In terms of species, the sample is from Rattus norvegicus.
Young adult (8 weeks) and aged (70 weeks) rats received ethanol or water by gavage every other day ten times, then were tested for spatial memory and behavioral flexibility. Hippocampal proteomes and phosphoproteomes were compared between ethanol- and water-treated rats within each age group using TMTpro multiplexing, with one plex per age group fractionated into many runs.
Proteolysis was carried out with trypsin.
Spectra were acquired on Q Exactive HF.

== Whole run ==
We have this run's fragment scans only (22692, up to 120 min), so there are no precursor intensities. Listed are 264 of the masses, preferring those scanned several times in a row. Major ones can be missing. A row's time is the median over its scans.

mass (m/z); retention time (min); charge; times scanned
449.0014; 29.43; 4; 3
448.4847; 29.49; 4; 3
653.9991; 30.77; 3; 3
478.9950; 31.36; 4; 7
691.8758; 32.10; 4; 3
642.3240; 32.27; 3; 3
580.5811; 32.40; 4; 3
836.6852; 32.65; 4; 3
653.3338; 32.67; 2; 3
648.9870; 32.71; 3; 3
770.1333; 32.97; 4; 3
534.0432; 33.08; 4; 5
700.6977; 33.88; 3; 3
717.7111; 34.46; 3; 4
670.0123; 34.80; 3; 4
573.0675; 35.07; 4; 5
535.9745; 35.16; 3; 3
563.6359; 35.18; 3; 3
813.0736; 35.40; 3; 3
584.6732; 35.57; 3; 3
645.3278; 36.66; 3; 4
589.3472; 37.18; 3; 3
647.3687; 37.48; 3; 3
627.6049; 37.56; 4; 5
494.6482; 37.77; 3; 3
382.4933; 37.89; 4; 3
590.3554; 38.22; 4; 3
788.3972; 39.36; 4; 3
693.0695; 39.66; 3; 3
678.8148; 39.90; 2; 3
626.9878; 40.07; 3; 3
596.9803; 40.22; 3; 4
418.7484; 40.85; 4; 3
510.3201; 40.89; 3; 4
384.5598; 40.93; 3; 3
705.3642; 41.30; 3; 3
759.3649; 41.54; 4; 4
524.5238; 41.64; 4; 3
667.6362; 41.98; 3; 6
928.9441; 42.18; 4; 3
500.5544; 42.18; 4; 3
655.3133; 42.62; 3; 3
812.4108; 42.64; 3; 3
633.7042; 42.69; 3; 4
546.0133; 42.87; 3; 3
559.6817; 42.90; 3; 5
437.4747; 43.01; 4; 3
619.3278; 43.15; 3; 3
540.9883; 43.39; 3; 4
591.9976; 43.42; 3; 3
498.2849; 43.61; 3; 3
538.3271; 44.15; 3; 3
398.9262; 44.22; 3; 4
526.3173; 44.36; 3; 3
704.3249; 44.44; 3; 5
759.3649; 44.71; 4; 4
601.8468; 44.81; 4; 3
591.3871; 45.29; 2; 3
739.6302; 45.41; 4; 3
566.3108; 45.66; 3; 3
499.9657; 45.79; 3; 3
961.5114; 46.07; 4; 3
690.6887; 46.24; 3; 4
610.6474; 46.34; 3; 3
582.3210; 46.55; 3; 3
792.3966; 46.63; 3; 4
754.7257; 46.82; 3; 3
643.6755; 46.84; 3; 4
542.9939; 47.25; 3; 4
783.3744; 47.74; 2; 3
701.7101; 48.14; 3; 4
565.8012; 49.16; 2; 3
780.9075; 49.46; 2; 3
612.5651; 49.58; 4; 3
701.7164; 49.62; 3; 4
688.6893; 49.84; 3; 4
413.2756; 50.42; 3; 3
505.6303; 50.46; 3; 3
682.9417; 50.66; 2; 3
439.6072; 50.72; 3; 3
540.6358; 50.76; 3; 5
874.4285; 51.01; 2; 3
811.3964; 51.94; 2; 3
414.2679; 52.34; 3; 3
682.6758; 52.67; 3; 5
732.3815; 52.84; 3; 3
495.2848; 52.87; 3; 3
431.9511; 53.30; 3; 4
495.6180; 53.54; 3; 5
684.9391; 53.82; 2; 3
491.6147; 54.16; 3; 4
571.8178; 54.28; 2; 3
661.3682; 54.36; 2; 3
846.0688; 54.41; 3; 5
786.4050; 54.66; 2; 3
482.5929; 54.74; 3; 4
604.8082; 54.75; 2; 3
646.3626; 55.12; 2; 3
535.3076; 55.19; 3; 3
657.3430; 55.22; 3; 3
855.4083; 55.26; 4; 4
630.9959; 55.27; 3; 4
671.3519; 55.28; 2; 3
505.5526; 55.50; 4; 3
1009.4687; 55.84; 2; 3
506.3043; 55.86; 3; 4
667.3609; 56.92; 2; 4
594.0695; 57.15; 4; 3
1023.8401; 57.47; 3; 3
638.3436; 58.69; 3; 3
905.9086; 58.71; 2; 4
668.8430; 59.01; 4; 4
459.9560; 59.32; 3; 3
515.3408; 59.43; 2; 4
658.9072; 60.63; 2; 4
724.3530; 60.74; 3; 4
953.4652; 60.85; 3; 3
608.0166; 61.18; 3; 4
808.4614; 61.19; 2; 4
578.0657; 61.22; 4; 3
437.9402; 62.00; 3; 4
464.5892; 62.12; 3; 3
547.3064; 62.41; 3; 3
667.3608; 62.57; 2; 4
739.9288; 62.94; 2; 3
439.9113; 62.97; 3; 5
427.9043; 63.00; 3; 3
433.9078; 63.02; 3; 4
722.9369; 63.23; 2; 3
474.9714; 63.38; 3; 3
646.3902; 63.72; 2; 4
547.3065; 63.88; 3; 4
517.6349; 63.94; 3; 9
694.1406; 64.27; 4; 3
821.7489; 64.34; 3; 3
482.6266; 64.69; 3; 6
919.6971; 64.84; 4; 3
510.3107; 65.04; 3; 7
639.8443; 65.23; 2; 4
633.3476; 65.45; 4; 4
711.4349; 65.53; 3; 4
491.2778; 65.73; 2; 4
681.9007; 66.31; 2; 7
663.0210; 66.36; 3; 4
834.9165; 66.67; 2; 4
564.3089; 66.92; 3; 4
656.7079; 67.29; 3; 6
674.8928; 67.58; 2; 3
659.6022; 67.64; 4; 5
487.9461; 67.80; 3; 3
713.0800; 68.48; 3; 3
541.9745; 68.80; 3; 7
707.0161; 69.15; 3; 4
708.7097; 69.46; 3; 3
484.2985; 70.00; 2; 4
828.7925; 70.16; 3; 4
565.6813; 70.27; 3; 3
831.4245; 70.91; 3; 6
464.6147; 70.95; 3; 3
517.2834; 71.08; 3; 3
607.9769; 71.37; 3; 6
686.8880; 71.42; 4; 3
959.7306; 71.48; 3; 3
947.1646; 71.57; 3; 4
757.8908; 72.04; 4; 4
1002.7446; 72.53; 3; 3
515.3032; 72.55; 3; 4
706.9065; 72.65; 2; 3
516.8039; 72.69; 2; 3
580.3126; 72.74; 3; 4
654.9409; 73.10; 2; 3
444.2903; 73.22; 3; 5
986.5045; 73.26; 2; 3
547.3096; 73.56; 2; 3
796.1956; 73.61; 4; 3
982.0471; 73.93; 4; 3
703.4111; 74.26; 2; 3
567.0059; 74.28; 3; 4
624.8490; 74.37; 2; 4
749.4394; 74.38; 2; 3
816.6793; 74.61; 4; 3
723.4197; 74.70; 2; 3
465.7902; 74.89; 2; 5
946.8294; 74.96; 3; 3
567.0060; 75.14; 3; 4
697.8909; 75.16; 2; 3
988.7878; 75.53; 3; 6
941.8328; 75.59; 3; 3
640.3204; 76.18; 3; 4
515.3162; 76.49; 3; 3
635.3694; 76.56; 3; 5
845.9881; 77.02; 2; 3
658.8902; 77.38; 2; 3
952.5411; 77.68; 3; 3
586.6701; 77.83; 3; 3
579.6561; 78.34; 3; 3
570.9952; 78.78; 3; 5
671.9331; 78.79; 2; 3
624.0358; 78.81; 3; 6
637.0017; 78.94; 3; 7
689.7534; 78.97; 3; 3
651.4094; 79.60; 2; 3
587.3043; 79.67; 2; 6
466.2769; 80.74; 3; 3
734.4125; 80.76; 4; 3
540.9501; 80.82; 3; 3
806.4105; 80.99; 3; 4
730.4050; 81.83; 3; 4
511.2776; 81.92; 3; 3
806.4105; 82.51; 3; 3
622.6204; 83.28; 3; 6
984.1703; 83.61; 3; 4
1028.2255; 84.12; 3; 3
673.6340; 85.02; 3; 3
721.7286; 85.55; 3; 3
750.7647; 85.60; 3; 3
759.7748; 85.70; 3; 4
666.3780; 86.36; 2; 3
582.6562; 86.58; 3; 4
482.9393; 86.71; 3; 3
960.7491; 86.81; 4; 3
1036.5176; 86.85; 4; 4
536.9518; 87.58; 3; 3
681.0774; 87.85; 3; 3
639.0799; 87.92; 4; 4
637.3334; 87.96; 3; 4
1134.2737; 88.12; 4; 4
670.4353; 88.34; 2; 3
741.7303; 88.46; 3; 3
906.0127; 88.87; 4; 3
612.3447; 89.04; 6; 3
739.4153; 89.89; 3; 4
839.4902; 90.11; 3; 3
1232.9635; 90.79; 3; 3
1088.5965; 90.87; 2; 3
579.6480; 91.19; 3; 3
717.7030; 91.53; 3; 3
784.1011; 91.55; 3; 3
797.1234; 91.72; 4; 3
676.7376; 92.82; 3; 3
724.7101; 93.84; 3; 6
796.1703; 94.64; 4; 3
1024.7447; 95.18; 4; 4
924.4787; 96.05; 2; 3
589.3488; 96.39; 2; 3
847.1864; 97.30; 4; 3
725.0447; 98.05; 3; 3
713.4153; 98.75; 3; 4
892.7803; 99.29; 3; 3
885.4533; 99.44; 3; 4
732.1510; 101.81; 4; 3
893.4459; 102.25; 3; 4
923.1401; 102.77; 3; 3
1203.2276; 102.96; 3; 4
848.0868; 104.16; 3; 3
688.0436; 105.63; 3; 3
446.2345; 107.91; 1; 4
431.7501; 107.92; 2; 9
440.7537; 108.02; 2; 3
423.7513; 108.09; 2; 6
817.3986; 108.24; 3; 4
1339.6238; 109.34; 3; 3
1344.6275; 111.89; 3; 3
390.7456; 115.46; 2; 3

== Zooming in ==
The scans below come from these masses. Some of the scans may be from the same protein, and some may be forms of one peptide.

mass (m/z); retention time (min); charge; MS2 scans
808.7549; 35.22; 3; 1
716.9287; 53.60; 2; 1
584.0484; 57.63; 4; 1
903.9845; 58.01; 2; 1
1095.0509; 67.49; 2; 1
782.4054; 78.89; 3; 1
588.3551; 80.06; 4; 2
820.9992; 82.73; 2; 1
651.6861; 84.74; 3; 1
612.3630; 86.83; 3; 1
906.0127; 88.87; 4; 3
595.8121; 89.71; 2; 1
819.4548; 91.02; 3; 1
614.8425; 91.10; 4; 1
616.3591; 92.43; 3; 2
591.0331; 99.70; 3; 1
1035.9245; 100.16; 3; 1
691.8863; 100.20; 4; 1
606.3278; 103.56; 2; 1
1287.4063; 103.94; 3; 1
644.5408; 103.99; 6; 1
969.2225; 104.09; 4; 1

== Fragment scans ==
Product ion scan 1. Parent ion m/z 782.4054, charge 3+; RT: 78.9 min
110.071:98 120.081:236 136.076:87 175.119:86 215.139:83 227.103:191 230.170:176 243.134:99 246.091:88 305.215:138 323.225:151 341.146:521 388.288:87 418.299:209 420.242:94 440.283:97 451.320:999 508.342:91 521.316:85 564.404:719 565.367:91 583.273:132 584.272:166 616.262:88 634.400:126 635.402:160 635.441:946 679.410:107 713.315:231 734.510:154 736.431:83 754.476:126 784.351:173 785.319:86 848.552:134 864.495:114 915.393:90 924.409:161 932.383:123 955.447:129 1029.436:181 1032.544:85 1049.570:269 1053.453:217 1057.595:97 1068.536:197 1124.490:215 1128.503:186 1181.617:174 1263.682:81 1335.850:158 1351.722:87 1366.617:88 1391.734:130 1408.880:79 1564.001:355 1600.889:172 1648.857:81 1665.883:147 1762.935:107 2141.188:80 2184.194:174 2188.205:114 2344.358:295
Best hit: LEPENPPPYEEAMNVALK(+304.21) - 0.99
Assigned peaks:
| m/z | ion |
|---|---|
| 136.076 | Imm-Y |
| 215.139 | a2 |
| 243.134 | b2 |
| 305.215 | whole tag |
| 341.146 | internal PEN |
| 451.320 | y1 |
| 564.404 | y2 |
| 583.273 | b5 |
| 584.272 | internal PPPYE |
| 616.262 | internal PPYEE |
| 635.441 | y3 |
| 713.315 | internal PPPYEE |
| 734.510 | y4 |
| 848.552 | y5 |
| 1366.617 | b12 |
| 1648.857 | y12-NH3 |
| 1665.883 | y12 |
| 1762.935 | y13 |

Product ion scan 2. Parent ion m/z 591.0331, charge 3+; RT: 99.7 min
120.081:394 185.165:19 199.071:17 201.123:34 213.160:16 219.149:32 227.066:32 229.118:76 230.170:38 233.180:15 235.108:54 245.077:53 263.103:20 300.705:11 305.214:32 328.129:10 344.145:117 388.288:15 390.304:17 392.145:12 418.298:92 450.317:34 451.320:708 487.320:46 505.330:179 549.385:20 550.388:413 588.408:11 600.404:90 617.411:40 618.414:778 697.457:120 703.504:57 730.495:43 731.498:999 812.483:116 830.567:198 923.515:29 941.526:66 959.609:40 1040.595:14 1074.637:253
Best hit: (+304.21)-LSLIVEDFVK(+304.21) - 0.99
Assigned peaks:
| m/z | ion |
|---|---|
| 120.081 | Imm-F |
| 185.165 | internal IV-CO |
| 201.123 | internal SL |
| 213.160 | internal IV |
| 227.066 | internal ED-H2O |
| 229.118 | internal VE |
| 235.108 | internal DF-CO |
| 245.077 | internal ED |
| 263.103 | internal DF |
| 305.214 | whole tag |
| 344.145 | internal VED |
| 390.304 | a1 |
| 392.145 | internal EDF |
| 418.298 | b1 |
| 451.320 | y1 |
| 487.320 | b2-H2O |
| 505.330 | b2 |
| 550.388 | y2 |
| 600.404 | b3-H2O |
| 618.414 | b3 |
| 697.457 | y3 |
| 703.504 | a4 |
| 731.498 | b4 |
| 812.483 | y4 |
| 830.567 | b5 |
| 923.515 | y5-H2O |
| 941.526 | y5 |
| 959.609 | b6 |
| 1040.595 | y6 |
| 1074.637 | b7 |

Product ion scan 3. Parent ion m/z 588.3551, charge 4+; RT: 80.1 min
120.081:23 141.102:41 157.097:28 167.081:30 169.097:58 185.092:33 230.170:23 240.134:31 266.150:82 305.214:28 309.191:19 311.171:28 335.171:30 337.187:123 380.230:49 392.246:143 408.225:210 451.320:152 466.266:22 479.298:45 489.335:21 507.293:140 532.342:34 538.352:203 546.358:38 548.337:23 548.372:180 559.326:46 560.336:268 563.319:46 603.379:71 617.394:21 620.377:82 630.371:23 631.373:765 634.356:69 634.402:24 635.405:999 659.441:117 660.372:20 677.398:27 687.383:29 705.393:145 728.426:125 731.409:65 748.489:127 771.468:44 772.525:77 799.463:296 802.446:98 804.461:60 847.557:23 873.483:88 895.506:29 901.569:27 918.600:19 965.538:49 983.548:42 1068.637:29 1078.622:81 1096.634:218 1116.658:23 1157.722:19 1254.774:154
Best hit: (+304.21)-SPAAPAPSLPPAAAVLPSK(+304.21) - 0.99
Assigned peaks:
| m/z | ion |
|---|---|
| 141.102 | internal PA-CO |
| 157.097 | internal PS-CO |
| 167.081 | internal PS-H2O |
| 169.097 | internal PA |
| 185.092 | internal PS |
| 240.134 | internal PAA |
| 266.150 | internal PAP |
| 305.214 | whole tag |
| 311.171 | internal AAPA |
| 337.187 | internal PAAP |
| 392.246 | b1 |
| 408.225 | internal PAAPA |
| 451.320 | y1 |
| 466.266 | internal PAPSL |
| 507.293 | internal PPAAAV |
| 532.342 | a3 |
| 538.352 | y2 |
| 560.336 | b3 |
| 563.319 | internal PAPSLP |
| 603.379 | a4 |
| 617.394 | y3-H2O |
| 631.373 | b4 |
| 635.405 | y3 |
| 728.426 | b5 |
| 748.489 | y4 |
| 771.468 | a6 |
| 799.463 | b6 |
| 847.557 | y5 |
| 901.569 | y6-NH3 |
| 918.600 | y6 |
| 965.538 | b8-H2O |
| 983.548 | b8 |
| 1068.637 | a9 |
| 1078.622 | b9-H2O |
| 1096.634 | b9 |
| 1157.722 | y9 |
| 1254.774 | y10 |

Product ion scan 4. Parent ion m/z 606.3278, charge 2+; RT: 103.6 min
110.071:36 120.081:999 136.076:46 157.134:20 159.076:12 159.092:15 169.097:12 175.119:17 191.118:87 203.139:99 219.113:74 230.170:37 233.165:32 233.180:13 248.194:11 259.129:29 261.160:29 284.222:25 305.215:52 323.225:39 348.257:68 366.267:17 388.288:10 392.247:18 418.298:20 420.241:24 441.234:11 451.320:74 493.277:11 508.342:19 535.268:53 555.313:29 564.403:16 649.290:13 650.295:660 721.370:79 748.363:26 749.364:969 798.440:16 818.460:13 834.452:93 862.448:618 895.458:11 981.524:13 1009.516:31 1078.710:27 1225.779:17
Best hit: (+304.21)-DDDVLFAL - 0.98
Assigned peaks:
| m/z | ion |
|---|---|
| 120.081 | Imm-F |
| 191.118 | internal FA-CO |
| 203.139 | y2 |
| 219.113 | internal FA |
| 233.165 | internal LF-CO |
| 261.160 | internal LF |
| 305.215 | whole tag |
| 392.247 | a1 |
| 420.241 | b1 |
| 535.268 | b2 |
| 650.295 | b3 |
| 721.370 | a4 |
| 749.364 | b4 |
| 834.452 | a5 |
| 862.448 | b5 |
| 981.524 | a6 |
| 1009.516 | b6 |

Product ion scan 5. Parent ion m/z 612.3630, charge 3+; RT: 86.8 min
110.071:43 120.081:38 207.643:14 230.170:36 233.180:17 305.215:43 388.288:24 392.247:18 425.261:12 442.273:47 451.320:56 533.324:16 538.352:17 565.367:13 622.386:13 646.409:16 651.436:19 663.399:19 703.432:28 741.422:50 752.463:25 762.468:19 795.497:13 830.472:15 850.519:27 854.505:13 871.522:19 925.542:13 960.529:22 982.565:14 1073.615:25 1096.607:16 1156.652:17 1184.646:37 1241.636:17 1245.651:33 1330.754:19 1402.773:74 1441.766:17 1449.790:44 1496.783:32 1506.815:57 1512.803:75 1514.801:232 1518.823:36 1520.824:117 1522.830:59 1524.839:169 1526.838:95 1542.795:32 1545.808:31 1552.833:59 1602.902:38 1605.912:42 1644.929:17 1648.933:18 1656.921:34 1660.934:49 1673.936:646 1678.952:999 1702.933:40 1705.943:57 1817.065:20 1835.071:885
Best hit: (+304.21)-SLSAVLSAELSK(+304.21) + a sodium ion in place of a proton (+21.982 Da) (site open) - 0.40
Assigned peaks:
| m/z | ion |
|---|---|
| 305.215 | whole tag |
| 392.247 | b1 |
| 451.320 | y1 |
| 538.352 | y2 |
| 651.436 | y3 |
| 663.399 | b4 |
| 762.468 | b5 |
| 960.529 | y6 |
| 1073.615 | y7 |
| 1156.652 | a9 |
| 1184.646 | b9 |
| 1330.754 | y10 |
| 1835.071 | precursor |

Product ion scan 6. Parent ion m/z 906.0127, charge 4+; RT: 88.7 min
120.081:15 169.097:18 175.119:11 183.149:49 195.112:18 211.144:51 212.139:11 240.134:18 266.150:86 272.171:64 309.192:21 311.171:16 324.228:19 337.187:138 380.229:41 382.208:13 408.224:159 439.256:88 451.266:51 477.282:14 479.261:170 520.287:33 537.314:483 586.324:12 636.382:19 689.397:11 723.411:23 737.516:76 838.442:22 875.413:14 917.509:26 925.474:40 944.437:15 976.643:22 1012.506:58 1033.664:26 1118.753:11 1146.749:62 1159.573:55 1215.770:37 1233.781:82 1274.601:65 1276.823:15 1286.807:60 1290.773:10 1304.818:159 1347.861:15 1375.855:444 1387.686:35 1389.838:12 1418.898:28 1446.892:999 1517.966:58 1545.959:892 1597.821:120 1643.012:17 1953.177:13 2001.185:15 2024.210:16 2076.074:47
Best hit: (+304.21)-K(+304.21)PAAGLSAAAVPPAAAAPLLDFSSDSVPPAPR - 0.99
Assigned peaks:
| m/z | ion |
|---|---|
| 120.081 | Imm-F |
| 169.097 | internal PA |
| 175.119 | y1 |
| 183.149 | internal PL-CO |
| 195.112 | internal PP |
| 211.144 | internal PL |
| 240.134 | internal PAA |
| 266.150 | internal PPA |
| 272.171 | y2 |
| 311.171 | internal PAAA |
| 324.228 | internal PLL |
| 337.187 | internal PPAA |
| 382.208 | internal PAAAA |
| 408.224 | internal PPAAA |
| 439.256 | internal PLLD |
| 479.261 | internal PPAAAA |
| 520.287 | y5-NH3 |
| 537.314 | y5 |
| 586.324 | internal PLLDF |
| 636.382 | y6 |
| 723.411 | y7 |
| 737.516 | b1 |
| 838.442 | y8 |
| 925.474 | y9 |
| 976.643 | b4 |
| 1012.506 | y10 |
| 1033.664 | b5 |
| 1118.753 | a6 |
| 1146.749 | b6 |
| 1159.573 | y11 |
| 1215.770 | b7-H2O |
| 1233.781 | b7 |
| 1274.601 | y12 |
| 1276.823 | a8 |
| 1286.807 | b8-H2O |
| 1304.818 | b8 |
| 1347.861 | a9 |
| 1375.855 | b9 |
| 1387.686 | y13 |
| 1418.898 | a10 |
| 1446.892 | b10 |
| 1517.966 | a11 |
| 1545.959 | b11 |
| 1597.821 | y15 |
| 1643.012 | b12 |
| 1953.177 | b16 |
| 2024.210 | b17 |
| 2076.074 | y21 |

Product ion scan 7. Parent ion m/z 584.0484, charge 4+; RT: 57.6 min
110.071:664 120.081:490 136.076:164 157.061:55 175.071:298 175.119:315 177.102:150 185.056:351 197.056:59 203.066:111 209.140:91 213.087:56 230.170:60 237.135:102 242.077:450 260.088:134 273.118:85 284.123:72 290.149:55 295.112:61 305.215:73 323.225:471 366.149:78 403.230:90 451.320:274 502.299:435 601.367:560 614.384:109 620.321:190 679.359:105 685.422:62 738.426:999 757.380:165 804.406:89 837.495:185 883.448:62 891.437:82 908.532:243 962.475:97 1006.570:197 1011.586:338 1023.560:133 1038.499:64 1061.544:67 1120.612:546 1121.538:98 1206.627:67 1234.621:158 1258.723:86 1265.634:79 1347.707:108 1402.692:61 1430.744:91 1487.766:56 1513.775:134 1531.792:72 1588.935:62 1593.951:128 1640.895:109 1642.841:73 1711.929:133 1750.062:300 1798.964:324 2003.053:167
Best hit: (+304.21)-DSGAGFSASEPDAVHVVLDR - 0.99
Assigned peaks:
| m/z | ion |
|---|---|
| 110.071 | Imm-H |
| 120.081 | Imm-F |
| 175.119 | y1 |
| 209.140 | internal VH-CO |
| 213.087 | internal PD |
| 237.135 | internal VH |
| 273.118 | y2-NH3 |
| 284.123 | internal PDA |
| 290.149 | y2 |
| 305.215 | whole tag |
| 403.230 | y3 |
| 502.299 | y4 |
| 601.367 | y5 |
| 738.426 | y6 |
| 837.495 | y7 |
| 908.532 | y8 |
| 1023.560 | y9 |
| 1120.612 | y10 |
Probable second peptide in the scan: (+304.21)-C(+57.02)VFSEHGLLTTVAYK(+304.21), 4+, precursor 584.08. Ions: y1 451.320, y2 614.384, y3 685.422, b7 1121.538, b8 1234.621, b9 1347.707

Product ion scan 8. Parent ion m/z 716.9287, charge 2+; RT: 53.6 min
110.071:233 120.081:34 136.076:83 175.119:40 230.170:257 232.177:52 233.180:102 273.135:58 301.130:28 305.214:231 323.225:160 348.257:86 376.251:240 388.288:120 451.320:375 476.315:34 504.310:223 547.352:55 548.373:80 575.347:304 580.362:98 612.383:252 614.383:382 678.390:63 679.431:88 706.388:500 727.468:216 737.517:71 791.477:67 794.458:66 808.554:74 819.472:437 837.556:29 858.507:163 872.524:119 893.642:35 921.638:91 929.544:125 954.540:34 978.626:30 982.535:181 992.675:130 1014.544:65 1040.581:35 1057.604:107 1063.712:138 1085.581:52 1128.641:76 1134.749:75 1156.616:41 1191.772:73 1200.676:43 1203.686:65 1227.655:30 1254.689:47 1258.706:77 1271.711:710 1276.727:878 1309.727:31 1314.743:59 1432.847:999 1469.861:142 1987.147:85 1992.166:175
Best hit: (+304.21)-AQAMIYK(+304.21) - 0.99
Assigned peaks:
| m/z | ion |
|---|---|
| 136.076 | Imm-Y |
| 305.214 | whole tag |
| 348.257 | a1 |
| 376.251 | b1 |
| 451.320 | y1 |
| 476.315 | a2 |
| 504.310 | b2 |
| 547.352 | a3 |
| 575.347 | b3 |
| 614.383 | y2 |
| 678.390 | a4 |
| 706.388 | b4 |
| 727.468 | y3 |
| 791.477 | a5 |
| 819.472 | b5 |
| 858.507 | y4 |
| 929.544 | y5 |
| 954.540 | a6 |
| 982.535 | b6 |
| 1040.581 | y6-NH3 |
| 1057.604 | y6 |
| 1432.847 | precursor |

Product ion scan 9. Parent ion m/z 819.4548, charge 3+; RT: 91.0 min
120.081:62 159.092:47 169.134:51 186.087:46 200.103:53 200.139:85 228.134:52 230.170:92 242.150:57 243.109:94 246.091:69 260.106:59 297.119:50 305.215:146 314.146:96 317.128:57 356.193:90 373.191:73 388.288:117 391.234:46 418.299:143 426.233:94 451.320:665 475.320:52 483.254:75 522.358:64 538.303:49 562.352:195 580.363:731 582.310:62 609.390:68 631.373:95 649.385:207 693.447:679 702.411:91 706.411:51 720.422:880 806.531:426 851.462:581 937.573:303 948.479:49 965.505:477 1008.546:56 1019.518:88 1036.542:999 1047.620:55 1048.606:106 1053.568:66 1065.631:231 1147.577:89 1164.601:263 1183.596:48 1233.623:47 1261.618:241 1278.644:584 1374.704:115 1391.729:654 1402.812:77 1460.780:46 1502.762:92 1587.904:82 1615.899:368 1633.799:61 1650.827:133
Best hit: (+304.21)-LGSSAMNAQNIQMLLEK(+304.21) - 0.99
Assigned peaks:
| m/z | ion |
|---|---|
| 186.087 | internal NA |
| 200.103 | internal AQ |
| 200.139 | internal NI-CO |
| 228.134 | internal NI |
| 242.150 | internal IQ |
| 243.109 | internal QN |
| 246.091 | internal MN |
| 260.106 | internal QM |
| 305.215 | whole tag |
| 314.146 | internal NAQ |
| 317.128 | internal AMN |
| 356.193 | internal QNI |
| 373.191 | internal IQM |
| 418.299 | b1 |
| 451.320 | y1 |
| 475.320 | b2 |
| 562.352 | b3 |
| 580.363 | y2 |
| 631.373 | b4-H2O |
| 649.385 | b4 |
| 693.447 | y3 |
| 702.411 | b5-H2O |
| 720.422 | b5 |
| 806.531 | y4 |
| 851.462 | b6 |
| 937.573 | y5 |
| 948.479 | b7-NH3 |
| 965.505 | b7 |
| 1008.546 | a8 |
| 1019.518 | b8-NH3 |
| 1036.542 | b8 |
| 1047.620 | y6-H2O |
| 1048.606 | y6-NH3 |
| 1065.631 | y6 |
| 1147.577 | b9-NH3 |
| 1164.601 | b9 |
| 1261.618 | b10-NH3 |
| 1278.644 | b10 |
| 1374.704 | b11-NH3 |
| 1391.729 | b11 |
| 1402.812 | y9-H2O |
| 1502.762 | b12-NH3 |
| 1633.799 | b13-NH3 |
| 1650.827 | b13 |

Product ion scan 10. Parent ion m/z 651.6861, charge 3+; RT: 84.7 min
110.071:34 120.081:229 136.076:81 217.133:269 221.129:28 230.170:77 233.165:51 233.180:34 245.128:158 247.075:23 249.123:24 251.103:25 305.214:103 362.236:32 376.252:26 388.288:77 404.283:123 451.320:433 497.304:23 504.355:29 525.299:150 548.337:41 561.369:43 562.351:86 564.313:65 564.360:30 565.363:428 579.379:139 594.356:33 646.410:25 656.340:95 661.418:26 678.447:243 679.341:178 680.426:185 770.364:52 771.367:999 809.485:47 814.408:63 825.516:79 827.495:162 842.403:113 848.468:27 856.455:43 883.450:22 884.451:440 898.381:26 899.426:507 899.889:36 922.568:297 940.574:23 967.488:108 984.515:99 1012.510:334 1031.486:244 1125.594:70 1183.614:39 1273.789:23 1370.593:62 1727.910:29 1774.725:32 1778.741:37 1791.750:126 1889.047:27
Best hit: (+304.21)-GYMDLM(+15.99)PFINK(+304.21) - 0.99
Assigned peaks:
| m/z | ion |
|---|---|
| 120.081 | Imm-F |
| 136.076 | Imm-Y |
| 217.133 | internal PF-CO |
| 245.128 | internal PF |
| 247.075 | internal MD |
| 305.214 | whole tag |
| 362.236 | b1 |
| 451.320 | y1 |
| 497.304 | a2 |
| 525.299 | b2 |
| 548.337 | y2-NH3 |
| 565.363 | y2 |
| 656.340 | b3 |
| 661.418 | y3-NH3 |
| 678.447 | y3 |
| 771.367 | b4 |
| 825.516 | y4 |
| 856.455 | a5 |
| 884.451 | b5 |
| 922.568 | y5 |
| 967.488 | b6-CH4SO |
| 1031.486 | b6 |

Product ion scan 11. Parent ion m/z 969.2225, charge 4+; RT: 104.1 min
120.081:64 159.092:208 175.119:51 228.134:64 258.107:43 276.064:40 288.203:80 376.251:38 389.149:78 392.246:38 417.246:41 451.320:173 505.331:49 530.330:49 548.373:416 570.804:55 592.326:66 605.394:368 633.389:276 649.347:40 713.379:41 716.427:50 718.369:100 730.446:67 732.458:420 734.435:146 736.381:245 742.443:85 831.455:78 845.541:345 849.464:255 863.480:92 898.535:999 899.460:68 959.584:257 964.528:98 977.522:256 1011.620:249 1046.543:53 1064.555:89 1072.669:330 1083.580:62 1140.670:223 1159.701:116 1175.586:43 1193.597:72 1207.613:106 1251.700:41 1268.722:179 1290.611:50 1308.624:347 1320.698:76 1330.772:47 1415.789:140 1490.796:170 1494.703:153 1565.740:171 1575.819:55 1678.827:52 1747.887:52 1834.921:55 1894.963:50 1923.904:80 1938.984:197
Best hit: (+304.21)-ATDGSLQSEDWALNMEIC(+57.02)DIINETEEGPK(+304.21) - 0.99
Assigned peaks:
| m/z | ion |
|---|---|
| 159.092 | Imm-W |
| 228.134 | internal LN |
| 276.064 | internal C(+57.02)D |
| 376.251 | b1 |
| 389.149 | internal IC(+57.02)D |
| 451.320 | y1 |
| 548.373 | y2 |
| 592.326 | b3 |
| 605.394 | y3 |
| 649.347 | b4 |
| 716.427 | y4-H2O |
| 718.369 | b5-H2O |
| 734.435 | y4 |
| 736.381 | b5 |
| 831.455 | b6-H2O |
| 849.464 | b6 |
| 863.480 | y5 |
| 964.528 | y6 |
| 977.522 | b7 |
| 1046.543 | b8-H2O |
| 1064.555 | b8 |
| 1175.586 | b9-H2O |
| 1193.597 | b9 |
| 1207.613 | y8 |
| 1290.611 | b10-H2O |
| 1308.624 | b10 |
| 1320.698 | y9 |
| 1494.703 | b11 |
| 1565.740 | b12 |
| 1678.827 | b13 |
| 1923.904 | b15 |
Probable second peptide in the scan: (+304.21)-SLQVLNLSGNC(+57.02)FQELPASLLELR, 3+, precursor 969.20. Ions: y1 175.119, y2 288.203, y3 417.246, b2 505.331, y4 530.330, b3 633.389, y6 730.446, b4 732.458, b5 845.541, y8 898.535, b6 959.584, y9 1011.620, b7 1072.669, y10 1140.670, b8 1159.701, y11 1268.722, b10 1330.772, y12 1415.789, b11 1490.796, y13 1575.819, b14 1894.963

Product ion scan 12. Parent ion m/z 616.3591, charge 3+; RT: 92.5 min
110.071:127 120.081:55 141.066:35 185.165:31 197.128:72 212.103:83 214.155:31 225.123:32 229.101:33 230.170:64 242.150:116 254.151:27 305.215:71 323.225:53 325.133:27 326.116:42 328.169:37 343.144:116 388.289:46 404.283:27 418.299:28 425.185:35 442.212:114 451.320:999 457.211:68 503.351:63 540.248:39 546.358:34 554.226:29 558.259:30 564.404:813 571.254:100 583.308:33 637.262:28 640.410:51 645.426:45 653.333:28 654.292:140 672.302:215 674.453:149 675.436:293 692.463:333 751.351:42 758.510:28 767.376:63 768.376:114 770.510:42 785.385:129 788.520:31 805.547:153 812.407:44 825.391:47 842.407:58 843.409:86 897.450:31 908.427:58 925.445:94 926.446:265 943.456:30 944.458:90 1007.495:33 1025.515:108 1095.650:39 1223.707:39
Best hit: NPMVETLGTVLQLK(+304.21) - 0.99
Assigned peaks:
| m/z | ion |
|---|---|
| 212.103 | b2 |
| 214.155 | internal LQ-CO |
| 229.101 | internal PM |
| 242.150 | internal LQ |
| 305.215 | whole tag |
| 325.133 | b3-H2O |
| 326.116 | b3-NH3 |
| 328.169 | internal PMV |
| 343.144 | b3 |
| 425.185 | b4-NH3 |
| 442.212 | b4 |
| 451.320 | y1 |
| 457.211 | internal PMVE |
| 554.226 | b5-NH3 |
| 558.259 | internal PMVET |
| 564.404 | y2 |
| 571.254 | b5 |
| 654.292 | b6-H2O |
| 672.302 | b6 |
| 674.453 | y3-H2O |
| 675.436 | y3-NH3 |
| 692.463 | y3 |
| 767.376 | b7-H2O |
| 785.385 | b7 |
| 788.520 | y4-NH3 |
| 805.547 | y4 |
| 842.407 | b8 |
| 925.445 | b9-H2O |
| 943.456 | b9 |

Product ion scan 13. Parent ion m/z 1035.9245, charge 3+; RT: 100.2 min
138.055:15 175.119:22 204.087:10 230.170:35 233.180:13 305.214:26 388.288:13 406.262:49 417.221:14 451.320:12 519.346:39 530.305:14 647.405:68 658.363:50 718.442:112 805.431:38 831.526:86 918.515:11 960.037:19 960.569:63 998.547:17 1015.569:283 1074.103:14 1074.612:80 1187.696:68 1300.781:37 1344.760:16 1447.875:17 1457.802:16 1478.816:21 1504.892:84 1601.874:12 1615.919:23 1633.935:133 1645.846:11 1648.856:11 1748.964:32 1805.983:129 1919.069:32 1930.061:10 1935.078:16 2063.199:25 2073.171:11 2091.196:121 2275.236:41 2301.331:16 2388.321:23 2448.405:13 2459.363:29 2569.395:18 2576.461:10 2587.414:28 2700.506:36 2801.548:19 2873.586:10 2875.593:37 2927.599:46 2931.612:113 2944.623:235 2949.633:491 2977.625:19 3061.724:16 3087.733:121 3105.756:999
Best hit: (+304.21)-TIQAIENLLGDEGK(+304.21)PLFGALQNR - 0.99
Assigned peaks:
| m/z | ion |
|---|---|
| 175.119 | y1 |
| 305.214 | whole tag |
| 406.262 | b1 |
| 417.221 | y3 |
| 519.346 | b2 |
| 530.305 | y4 |
| 647.405 | b3 |
| 658.363 | y6 |
| 718.442 | b4 |
| 805.431 | y7 |
| 831.526 | b5 |
| 918.515 | y8 |
| 960.037 | y15++ |
| 960.569 | b6 |
| 998.547 | y9-NH3 |
| 1015.569 | y9 |
| 1074.612 | b7 |
| 1187.696 | b8 |
| 1300.781 | b9 |
| 1447.875 | y10 |
| 1457.802 | b22-NH3++ |
| 1504.892 | y11 |
| 1601.874 | b12 |
| 1615.919 | y12-H2O |
| 1633.935 | y12 |
| 1748.964 | y13 |
| 1805.983 | y14 |
| 1919.069 | y15 |
| 2063.199 | a14 |
| 2073.171 | b14-H2O |
| 2091.196 | b14 |
| 2275.236 | y18 |
| 2301.331 | b16 |
| 2388.321 | y19 |
| 2448.405 | b17 |
| 2459.363 | y20 |
| 2569.395 | y21-H2O |
| 2576.461 | b19 |
| 2587.414 | y21 |
| 2700.506 | y22 |
| 3105.756 | precursor |

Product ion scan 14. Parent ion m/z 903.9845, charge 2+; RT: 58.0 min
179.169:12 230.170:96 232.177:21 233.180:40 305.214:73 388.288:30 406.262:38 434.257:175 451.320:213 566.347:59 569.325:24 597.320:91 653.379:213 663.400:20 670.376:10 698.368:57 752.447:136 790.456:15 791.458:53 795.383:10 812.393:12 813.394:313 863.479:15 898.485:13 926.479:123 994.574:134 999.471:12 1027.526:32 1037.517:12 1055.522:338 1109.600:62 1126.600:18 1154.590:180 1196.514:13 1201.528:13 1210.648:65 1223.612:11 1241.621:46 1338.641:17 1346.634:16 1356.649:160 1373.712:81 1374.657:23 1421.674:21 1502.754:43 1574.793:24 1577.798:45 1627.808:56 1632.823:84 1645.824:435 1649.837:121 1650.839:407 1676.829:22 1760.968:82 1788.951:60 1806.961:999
Best hit: (+304.21)-EYTDLEVSDK(+304.21) - 0.99
Assigned peaks:
| m/z | ion |
|---|---|
| 305.214 | whole tag |
| 406.262 | a1 |
| 434.257 | b1 |
| 451.320 | y1 |
| 566.347 | y2 |
| 569.325 | a2 |
| 597.320 | b2 |
| 653.379 | y3 |
| 670.376 | a3 |
| 698.368 | b3 |
| 752.447 | y4 |
| 795.383 | b4-H2O |
| 813.394 | b4 |
| 863.479 | y5-H2O |
| 898.485 | a5 |
| 926.479 | b5 |
| 994.574 | y6 |
| 1027.526 | a6 |
| 1037.517 | b6-H2O |
| 1055.522 | b6 |
| 1109.600 | y7 |
| 1126.600 | a7 |
| 1154.590 | b7 |
| 1210.648 | y8 |
| 1223.612 | b8-H2O |
| 1241.621 | b8 |
| 1338.641 | b9-H2O |
| 1356.649 | b9 |
| 1373.712 | y9 |
| 1806.961 | precursor |

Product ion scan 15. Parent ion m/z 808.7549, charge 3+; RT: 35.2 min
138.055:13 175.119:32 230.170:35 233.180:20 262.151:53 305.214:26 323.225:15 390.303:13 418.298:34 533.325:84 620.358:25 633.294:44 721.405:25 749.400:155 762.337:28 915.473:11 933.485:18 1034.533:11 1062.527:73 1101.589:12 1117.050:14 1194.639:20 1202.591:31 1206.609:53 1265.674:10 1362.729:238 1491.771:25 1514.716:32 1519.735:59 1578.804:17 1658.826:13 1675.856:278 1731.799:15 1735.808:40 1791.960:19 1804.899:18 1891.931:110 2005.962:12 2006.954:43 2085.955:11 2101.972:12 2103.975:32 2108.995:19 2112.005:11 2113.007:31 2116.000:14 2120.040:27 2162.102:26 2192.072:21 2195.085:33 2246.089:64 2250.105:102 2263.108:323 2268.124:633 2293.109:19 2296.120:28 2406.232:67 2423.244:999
Best hit: (+304.21)-LDSEPSEPAK(+304.21)ENQESR - 0.99
Assigned peaks:
| m/z | ion |
|---|---|
| 175.119 | y1 |
| 262.151 | y2 |
| 305.214 | whole tag |
| 390.303 | a1 |
| 418.298 | b1 |
| 533.325 | b2 |
| 620.358 | b3 |
| 633.294 | y5 |
| 721.405 | a4 |
| 749.400 | b4 |
| 762.337 | y6 |
| 915.473 | b6-H2O |
| 933.485 | b6 |
| 1034.533 | a7 |
| 1062.527 | b7 |
| 1117.050 | b15-NH3++ |
| 1194.639 | y7 |
| 1265.674 | y8 |
| 1362.729 | y9 |
| 1491.771 | y10 |
| 1578.804 | y11 |
| 1658.826 | y12-NH3 |
| 1675.856 | y12 |
| 1791.960 | b11 |
| 1804.899 | y13 |
| 1891.931 | y14 |
| 2006.954 | y15 |

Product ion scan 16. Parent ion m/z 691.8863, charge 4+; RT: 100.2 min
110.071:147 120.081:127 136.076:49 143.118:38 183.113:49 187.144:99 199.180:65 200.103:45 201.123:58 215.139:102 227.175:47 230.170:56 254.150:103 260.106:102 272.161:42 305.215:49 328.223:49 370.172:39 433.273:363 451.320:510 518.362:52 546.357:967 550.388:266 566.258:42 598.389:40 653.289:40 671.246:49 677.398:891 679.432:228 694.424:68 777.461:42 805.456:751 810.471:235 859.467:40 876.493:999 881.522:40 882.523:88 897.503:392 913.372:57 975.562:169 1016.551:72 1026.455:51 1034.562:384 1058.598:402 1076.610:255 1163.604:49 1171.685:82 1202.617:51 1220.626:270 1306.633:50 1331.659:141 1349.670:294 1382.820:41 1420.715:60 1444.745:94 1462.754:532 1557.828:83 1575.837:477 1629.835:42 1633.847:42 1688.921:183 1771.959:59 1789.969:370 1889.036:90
Best hit: (+304.21)-QIMQAVTLILEGEHSMEVK(+304.21) - 0.99
Assigned peaks:
| m/z | ion |
|---|---|
| 110.071 | Imm-H |
| 183.113 | internal VT-H2O |
| 187.144 | internal TL-CO |
| 199.180 | internal LI-CO |
| 200.103 | internal QA |
| 201.123 | internal VT |
| 215.139 | internal TL |
| 227.175 | internal LI |
| 254.150 | internal AVT-H2O |
| 260.106 | internal MQ |
| 272.161 | internal AVT |
| 305.215 | whole tag |
| 328.223 | internal TLI |
| 433.273 | b1 |
| 451.320 | y1 |
| 518.362 | a2 |
| 546.357 | b2 |
| 550.388 | y2 |
| 677.398 | b3 |
| 679.432 | y3 |
| 777.461 | a4 |
| 805.456 | b4 |
| 810.471 | y4 |
| 859.467 | b5-NH3 |
| 876.493 | b5 |
| 897.503 | y5 |
| 975.562 | b6 |
| 1016.551 | y6-H2O |
| 1034.562 | y6 |
| 1058.598 | b7-H2O |
| 1076.610 | b7 |
| 1163.604 | y7 |
| 1171.685 | b8-H2O |
| 1202.617 | y8-H2O |
| 1220.626 | y8 |
| 1331.659 | y9-H2O |
| 1349.670 | y9 |
| 1444.745 | y10-H2O |
| 1462.754 | y10 |
| 1557.828 | y11-H2O |
| 1575.837 | y11 |
| 1688.921 | y12 |
| 1771.959 | y13-H2O |
| 1789.969 | y13 |
| 1889.036 | y14 |

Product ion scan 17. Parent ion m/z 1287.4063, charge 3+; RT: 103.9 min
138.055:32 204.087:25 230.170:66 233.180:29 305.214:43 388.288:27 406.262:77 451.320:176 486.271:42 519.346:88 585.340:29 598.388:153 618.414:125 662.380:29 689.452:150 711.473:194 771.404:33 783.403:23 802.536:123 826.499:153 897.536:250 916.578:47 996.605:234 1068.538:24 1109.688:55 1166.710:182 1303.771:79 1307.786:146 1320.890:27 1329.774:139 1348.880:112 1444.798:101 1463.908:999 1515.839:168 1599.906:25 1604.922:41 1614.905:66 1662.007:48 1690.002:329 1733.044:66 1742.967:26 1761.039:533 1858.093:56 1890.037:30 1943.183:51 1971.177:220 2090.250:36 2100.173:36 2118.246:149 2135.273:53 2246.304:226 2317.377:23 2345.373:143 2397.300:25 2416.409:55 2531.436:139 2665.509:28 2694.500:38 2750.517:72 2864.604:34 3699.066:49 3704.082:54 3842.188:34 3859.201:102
Best hit: (+304.21)-TIVAINK(+304.21)DPEAPIFQVADYGIVADLFK(+304.21) - 0.99
Assigned peaks:
| m/z | ion |
|---|---|
| 305.214 | whole tag |
| 406.262 | b1 |
| 451.320 | y1 |
| 486.271 | internal PIFQ |
| 519.346 | b2 |
| 585.340 | internal PIFQV |
| 598.388 | y2 |
| 618.414 | b3 |
| 662.380 | internal NK(+304.21)D |
| 689.452 | b4 |
| 711.473 | y3 |
| 802.536 | b5 |
| 826.499 | y4 |
| 897.536 | y5 |
| 916.578 | b6 |
| 996.605 | y6 |
| 1109.688 | y7 |
| 1166.710 | y8 |
| 1320.890 | a7 |
| 1329.774 | y9 |
| 1348.880 | b7 |
| 1444.798 | y10 |
| 1463.908 | b8 |
| 1515.839 | y11 |
| 1614.905 | y12 |
| 1662.007 | a10 |
| 1690.002 | b10 |
| 1733.044 | a11 |
| 1742.967 | y13 |
| 1761.039 | b11 |
| 1858.093 | b12 |
| 1890.037 | y14 |
| 1943.183 | a13 |
| 1971.177 | b13 |
| 2090.250 | a14 |
| 2100.173 | y16 |
| 2118.246 | b14 |
| 2246.304 | b15 |
| 2317.377 | a16 |
| 2345.373 | b16 |
| 2397.300 | y19 |
| 2416.409 | b17 |
| 2531.436 | b18 |
| 2694.500 | b19 |
| 2864.604 | b21 |

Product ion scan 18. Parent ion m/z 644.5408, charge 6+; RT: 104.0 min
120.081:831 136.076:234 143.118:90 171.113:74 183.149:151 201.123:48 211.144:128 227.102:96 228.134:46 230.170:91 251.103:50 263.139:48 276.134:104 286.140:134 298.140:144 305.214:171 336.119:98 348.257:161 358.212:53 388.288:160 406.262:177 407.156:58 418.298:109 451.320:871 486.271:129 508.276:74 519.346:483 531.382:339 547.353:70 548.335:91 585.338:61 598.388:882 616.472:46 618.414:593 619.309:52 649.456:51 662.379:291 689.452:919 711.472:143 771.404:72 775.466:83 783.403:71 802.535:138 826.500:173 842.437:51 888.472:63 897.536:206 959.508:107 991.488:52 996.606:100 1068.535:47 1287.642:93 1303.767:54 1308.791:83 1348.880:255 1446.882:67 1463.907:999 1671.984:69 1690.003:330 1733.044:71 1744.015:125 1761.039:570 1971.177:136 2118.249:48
Best hit: (+304.21)-TIVAINK(+304.21)DPEAPIFQVADYGIVADLFK(+304.21) via the M+2 peak - 0.99
Assigned peaks:
| m/z | ion |
|---|---|
| 120.081 | Imm-F |
| 136.076 | Imm-Y |
| 143.118 | internal VA-CO |
| 171.113 | internal VA |
| 183.149 | internal PI-CO |
| 211.144 | internal PI |
| 227.102 | internal PE |
| 228.134 | internal IN |
| 276.134 | internal FQ |
| 286.140 | internal VAD |
| 298.140 | internal PEA |
| 305.214 | whole tag |
| 336.119 | internal DYG |
| 358.212 | internal PIF |
| 406.262 | b1 |
| 407.156 | internal ADYG |
| 451.320 | y1 |
| 486.271 | internal PIFQ |
| 508.276 | internal PEAPI |
| 519.346 | b2 |
| 547.353 | internal NK(+304.21) |
| 548.335 | internal K(+304.21)D |
| 585.338 | internal PIFQV |
| 598.388 | y2 |
| 618.414 | b3 |
| 662.379 | internal NK(+304.21)D |
| 689.452 | b4 |
| 711.472 | y3 |
| 775.466 | internal INK(+304.21)D |
| 802.535 | b5 |
| 826.500 | y4 |
| 897.536 | y5 |
| 996.606 | y6 |
| 1348.880 | b7 |
| 1446.882 | b8-NH3 |
| 1463.907 | b8 |
| 1671.984 | b10-H2O |
| 1690.003 | b10 |
| 1733.044 | a11 |
| 1744.015 | b11-NH3 |
| 1761.039 | b11 |
| 1971.177 | b13 |
| 2118.249 | b14 |

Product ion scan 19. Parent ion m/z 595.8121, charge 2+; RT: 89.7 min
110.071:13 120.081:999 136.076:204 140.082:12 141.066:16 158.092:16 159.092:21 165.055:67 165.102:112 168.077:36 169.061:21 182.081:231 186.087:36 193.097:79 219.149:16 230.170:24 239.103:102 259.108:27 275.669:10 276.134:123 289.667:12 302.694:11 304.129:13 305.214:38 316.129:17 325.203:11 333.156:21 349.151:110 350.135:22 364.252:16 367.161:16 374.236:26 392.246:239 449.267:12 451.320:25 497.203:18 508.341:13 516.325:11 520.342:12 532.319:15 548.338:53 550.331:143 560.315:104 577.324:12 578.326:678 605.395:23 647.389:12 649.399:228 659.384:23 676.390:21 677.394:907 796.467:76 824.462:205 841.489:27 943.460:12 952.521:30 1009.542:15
Best hit: (+304.21)-SWVFQGY - 0.99
Assigned peaks:
| m/z | ion |
|---|---|
| 120.081 | Imm-F |
| 136.076 | Imm-Y |
| 158.092 | internal QG-CO |
| 159.092 | Imm-W |
| 182.081 | y1 |
| 186.087 | internal QG |
| 239.103 | y2 |
| 276.134 | internal FQ |
| 305.214 | whole tag |
| 333.156 | internal FQG |
| 349.151 | y3-H2O |
| 350.135 | y3-NH3 |
| 364.252 | a1 |
| 367.161 | y3 |
| 392.246 | b1 |
| 497.203 | y4-NH3 |
| 550.331 | a2 |
| 560.315 | b2-H2O |
| 578.326 | b2 |
| 649.399 | a3 |
| 659.384 | b3-H2O |
| 677.394 | b3 |
| 796.467 | a4 |
| 824.462 | b4 |
| 952.521 | b5 |
| 1009.542 | b6 |

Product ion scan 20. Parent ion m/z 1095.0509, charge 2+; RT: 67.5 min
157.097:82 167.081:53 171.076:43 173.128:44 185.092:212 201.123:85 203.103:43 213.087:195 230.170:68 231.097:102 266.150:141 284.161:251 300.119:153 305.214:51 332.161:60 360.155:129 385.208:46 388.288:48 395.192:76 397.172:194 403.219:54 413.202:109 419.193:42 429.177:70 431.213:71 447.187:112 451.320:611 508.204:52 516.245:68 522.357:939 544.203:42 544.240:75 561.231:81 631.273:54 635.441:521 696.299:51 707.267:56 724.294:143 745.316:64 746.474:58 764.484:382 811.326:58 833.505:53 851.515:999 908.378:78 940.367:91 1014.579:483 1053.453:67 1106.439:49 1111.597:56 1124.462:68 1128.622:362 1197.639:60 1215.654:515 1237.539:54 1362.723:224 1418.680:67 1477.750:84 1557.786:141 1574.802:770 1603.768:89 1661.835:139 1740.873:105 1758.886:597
Best hit: LSTEPSPDFSNYSEIAK(+304.21) - 0.99
Assigned peaks:
| m/z | ion |
|---|---|
| 157.097 | internal PS-CO |
| 167.081 | internal PS-H2O |
| 173.128 | a2 |
| 185.092 | internal PS |
| 201.123 | b2 |
| 203.103 | internal TE-CO |
| 213.087 | internal PD |
| 231.097 | internal TE |
| 284.161 | b3-H2O |
| 300.119 | internal SPD |
| 305.214 | whole tag |
| 360.155 | internal PDF |
| 397.172 | internal PSPD |
| 403.219 | a4 |
| 413.202 | b4-H2O |
| 431.213 | b4 |
| 447.187 | internal SPDF |
| 451.320 | y1 |
| 522.357 | y2 |
| 544.240 | internal PSPDF |
| 561.231 | internal PDFSN |
| 631.273 | internal PSPDFS |
| 635.441 | y3 |
| 724.294 | internal PDFSNY |
| 746.474 | y4-H2O |
| 764.484 | y4 |
| 833.505 | y5-H2O |
| 851.515 | y5 |
| 1014.579 | y6 |
| 1111.597 | y7-NH3 |
| 1128.622 | y7 |
| 1197.639 | y8-H2O |
| 1215.654 | y8 |
| 1362.723 | y9 |
| 1477.750 | y10 |
| 1557.786 | y11-NH3 |
| 1574.802 | y11 |
| 1661.835 | y12 |
| 1740.873 | y13-H2O |
| 1758.886 | y13 |

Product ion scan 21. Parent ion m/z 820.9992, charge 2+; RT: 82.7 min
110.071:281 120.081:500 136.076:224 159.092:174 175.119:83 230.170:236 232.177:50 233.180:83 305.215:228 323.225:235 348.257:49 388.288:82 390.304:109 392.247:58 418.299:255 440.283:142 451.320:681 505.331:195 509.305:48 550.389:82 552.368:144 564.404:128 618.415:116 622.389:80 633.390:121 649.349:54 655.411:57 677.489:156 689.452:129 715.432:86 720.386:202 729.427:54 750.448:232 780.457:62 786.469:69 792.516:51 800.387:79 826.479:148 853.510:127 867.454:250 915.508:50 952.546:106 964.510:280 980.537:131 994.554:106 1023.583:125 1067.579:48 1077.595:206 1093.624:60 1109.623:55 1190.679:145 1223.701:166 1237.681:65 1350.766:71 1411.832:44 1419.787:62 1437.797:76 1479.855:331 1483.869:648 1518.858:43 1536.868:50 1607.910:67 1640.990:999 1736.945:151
Best hit: (+304.21)-ISIAC(+57.02)DLIK(+304.21) - 0.99
Assigned peaks:
| m/z | ion |
|---|---|
| 305.215 | whole tag |
| 390.304 | a1 |
| 418.299 | b1 |
| 451.320 | y1 |
| 505.331 | b2 |
| 564.404 | y2 |
| 618.415 | b3 |
| 677.489 | y3 |
| 689.452 | b4 |
| 792.516 | y4 |
| 952.546 | y5 |
| 964.510 | b6 |
| 1023.583 | y6 |
| 1077.595 | b7 |
| 1190.679 | b8 |
| 1223.701 | y8 |
| 1640.990 | precursor |

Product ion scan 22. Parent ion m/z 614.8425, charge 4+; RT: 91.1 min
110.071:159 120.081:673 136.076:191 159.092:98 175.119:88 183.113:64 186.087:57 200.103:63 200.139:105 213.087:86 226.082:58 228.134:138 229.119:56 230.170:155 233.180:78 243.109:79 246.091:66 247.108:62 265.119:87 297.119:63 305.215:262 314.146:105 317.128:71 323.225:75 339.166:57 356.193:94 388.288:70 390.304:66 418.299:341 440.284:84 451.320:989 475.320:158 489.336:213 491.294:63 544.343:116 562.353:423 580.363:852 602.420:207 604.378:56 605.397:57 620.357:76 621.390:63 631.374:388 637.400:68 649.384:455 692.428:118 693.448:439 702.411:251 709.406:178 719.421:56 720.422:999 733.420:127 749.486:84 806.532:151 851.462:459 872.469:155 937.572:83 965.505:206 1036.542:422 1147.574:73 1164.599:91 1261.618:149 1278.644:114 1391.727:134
Same neutral mass as scan 9, at another charge and at about the same time. The peaks in common include scan 9's b9, b10, b11, y1, y2, y3, y4 and y5.
Best hit: (+304.21)-LGSSAMNAQNIQMLLEK(+304.21) - 0.99
Assigned peaks:
| m/z | ion |
|---|---|
| 186.087 | internal NA |
| 200.103 | internal AQ |
| 200.139 | internal NI-CO |
| 228.134 | internal NI |
| 243.109 | internal QN |
| 246.091 | internal MN |
| 305.215 | whole tag |
| 314.146 | internal NAQ |
| 317.128 | internal AMN |
| 356.193 | internal QNI |
| 390.304 | a1 |
| 418.299 | b1 |
| 451.320 | y1 |
| 475.320 | b2 |
| 544.343 | b3-H2O |
| 562.353 | b3 |
| 580.363 | y2 |
| 621.390 | a4 |
| 631.374 | b4-H2O |
| 649.384 | b4 |
| 692.428 | a5 |
| 693.448 | y3 |
| 702.411 | b5-H2O |
| 720.422 | b5 |
| 806.532 | y4 |
| 851.462 | b6 |
| 937.572 | y5 |
| 965.505 | b7 |
| 1036.542 | b8 |
| 1147.574 | b9-NH3 |
| 1164.599 | b9 |
| 1261.618 | b10-NH3 |
| 1278.644 | b10 |
| 1391.727 | b11 |

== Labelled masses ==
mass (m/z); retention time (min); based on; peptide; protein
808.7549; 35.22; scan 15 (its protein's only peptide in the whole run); (+304.21)-LDSEPSEPAK(+304.21)ENQESR; Cracd (rests on one peptide)
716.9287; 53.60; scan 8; (+304.21)-AQAMIYK(+304.21); Herc1
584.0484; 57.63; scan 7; (+304.21)-DSGAGFSASEPDAVHVVLDR; Gatd1
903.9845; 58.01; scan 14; (+304.21)-EYTDLEVSDK(+304.21); Rtn4
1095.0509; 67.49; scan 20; LSTEPSPDFSNYSEIAK(+304.21); Rtn4
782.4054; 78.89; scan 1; LEPENPPPYEEAMNVALK(+304.21); Rtn4
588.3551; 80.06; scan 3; (+304.21)-SPAAPAPSLPPAAAVLPSK(+304.21); Rtn4
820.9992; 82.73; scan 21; (+304.21)-ISIAC(+57.02)DLIK(+304.21); Rtn4
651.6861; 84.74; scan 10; (+304.21)-GYMDLM(+15.99)PFINK(+304.21); Txnl1
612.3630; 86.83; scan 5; (+304.21)-SLSAVLSAELSK(+304.21) and a sodium ion in place of a proton (+21.982 Da), position not fixed by the fragments (only a guess); Rtn4, if the peptide is right
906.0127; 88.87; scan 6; (+304.21)-K(+304.21)PAAGLSAAAVPPAAAAPLLDFSSDSVPPAPR; Rtn4
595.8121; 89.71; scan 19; (+304.21)-SWVFQGY; Gatd1
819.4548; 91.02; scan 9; (+304.21)-LGSSAMNAQNIQMLLEK(+304.21); Ubr1
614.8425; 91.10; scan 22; (+304.21)-LGSSAMNAQNIQMLLEK(+304.21); Ubr1
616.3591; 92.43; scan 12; NPMVETLGTVLQLK(+304.21); Ptpn11
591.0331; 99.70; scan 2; (+304.21)-LSLIVEDFVK(+304.21); Gatd1
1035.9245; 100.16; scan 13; (+304.21)-TIQAIENLLGDEGK(+304.21)PLFGALQNR; Ubr1
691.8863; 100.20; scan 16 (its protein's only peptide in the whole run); (+304.21)-QIMQAVTLILEGEHSMEVK(+304.21); Armc8 (rests on one peptide)
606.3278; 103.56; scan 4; (+304.21)-DDDVLFAL; Tom1
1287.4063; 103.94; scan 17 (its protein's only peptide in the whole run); (+304.21)-TIVAINK(+304.21)DPEAPIFQVADYGIVADLFK(+304.21); Etfa (rests on one peptide)
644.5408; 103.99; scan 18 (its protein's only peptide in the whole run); (+304.21)-TIVAINK(+304.21)DPEAPIFQVADYGIVADLFK(+304.21) via the M+2 peak; Etfa (rests on one peptide)
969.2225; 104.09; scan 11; (+304.21)-ATDGSLQSEDWALNMEIC(+57.02)DIINETEEGPK(+304.21); Tom1

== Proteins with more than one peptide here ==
- Scans 1, 3, 6, 14, 20 and 21: 6 peptides of Reticulon-4 (Rtn4, Q9JK11). These scans cover residues 60-91, 111-129, 629-646, 672-680, 684-700 and 861-870 of its 1163 residues. Scan 5 may belong here too.
- Scans 2, 7 and 19: 3 peptides of Glutamine amidotransferase-like class 1 domain-containing protein 1 (Gatd1, M0R4Z8). These scans cover residues 204-210 and 229-258 of its 284 residues.
- Scans 4 and 11: 2 peptides of Target of myb1 homolog (Chicken) (Tom1, Q5XI21). These scans cover residues 20-48 and 485-492 of its 492 residues.
- Scans 9, 13 and 22: 2 peptides of E3 ubiquitin-protein ligase (Ubr1, D5MTG9). These scans cover residues 948-964 and 1332-1354 of its 1757 residues.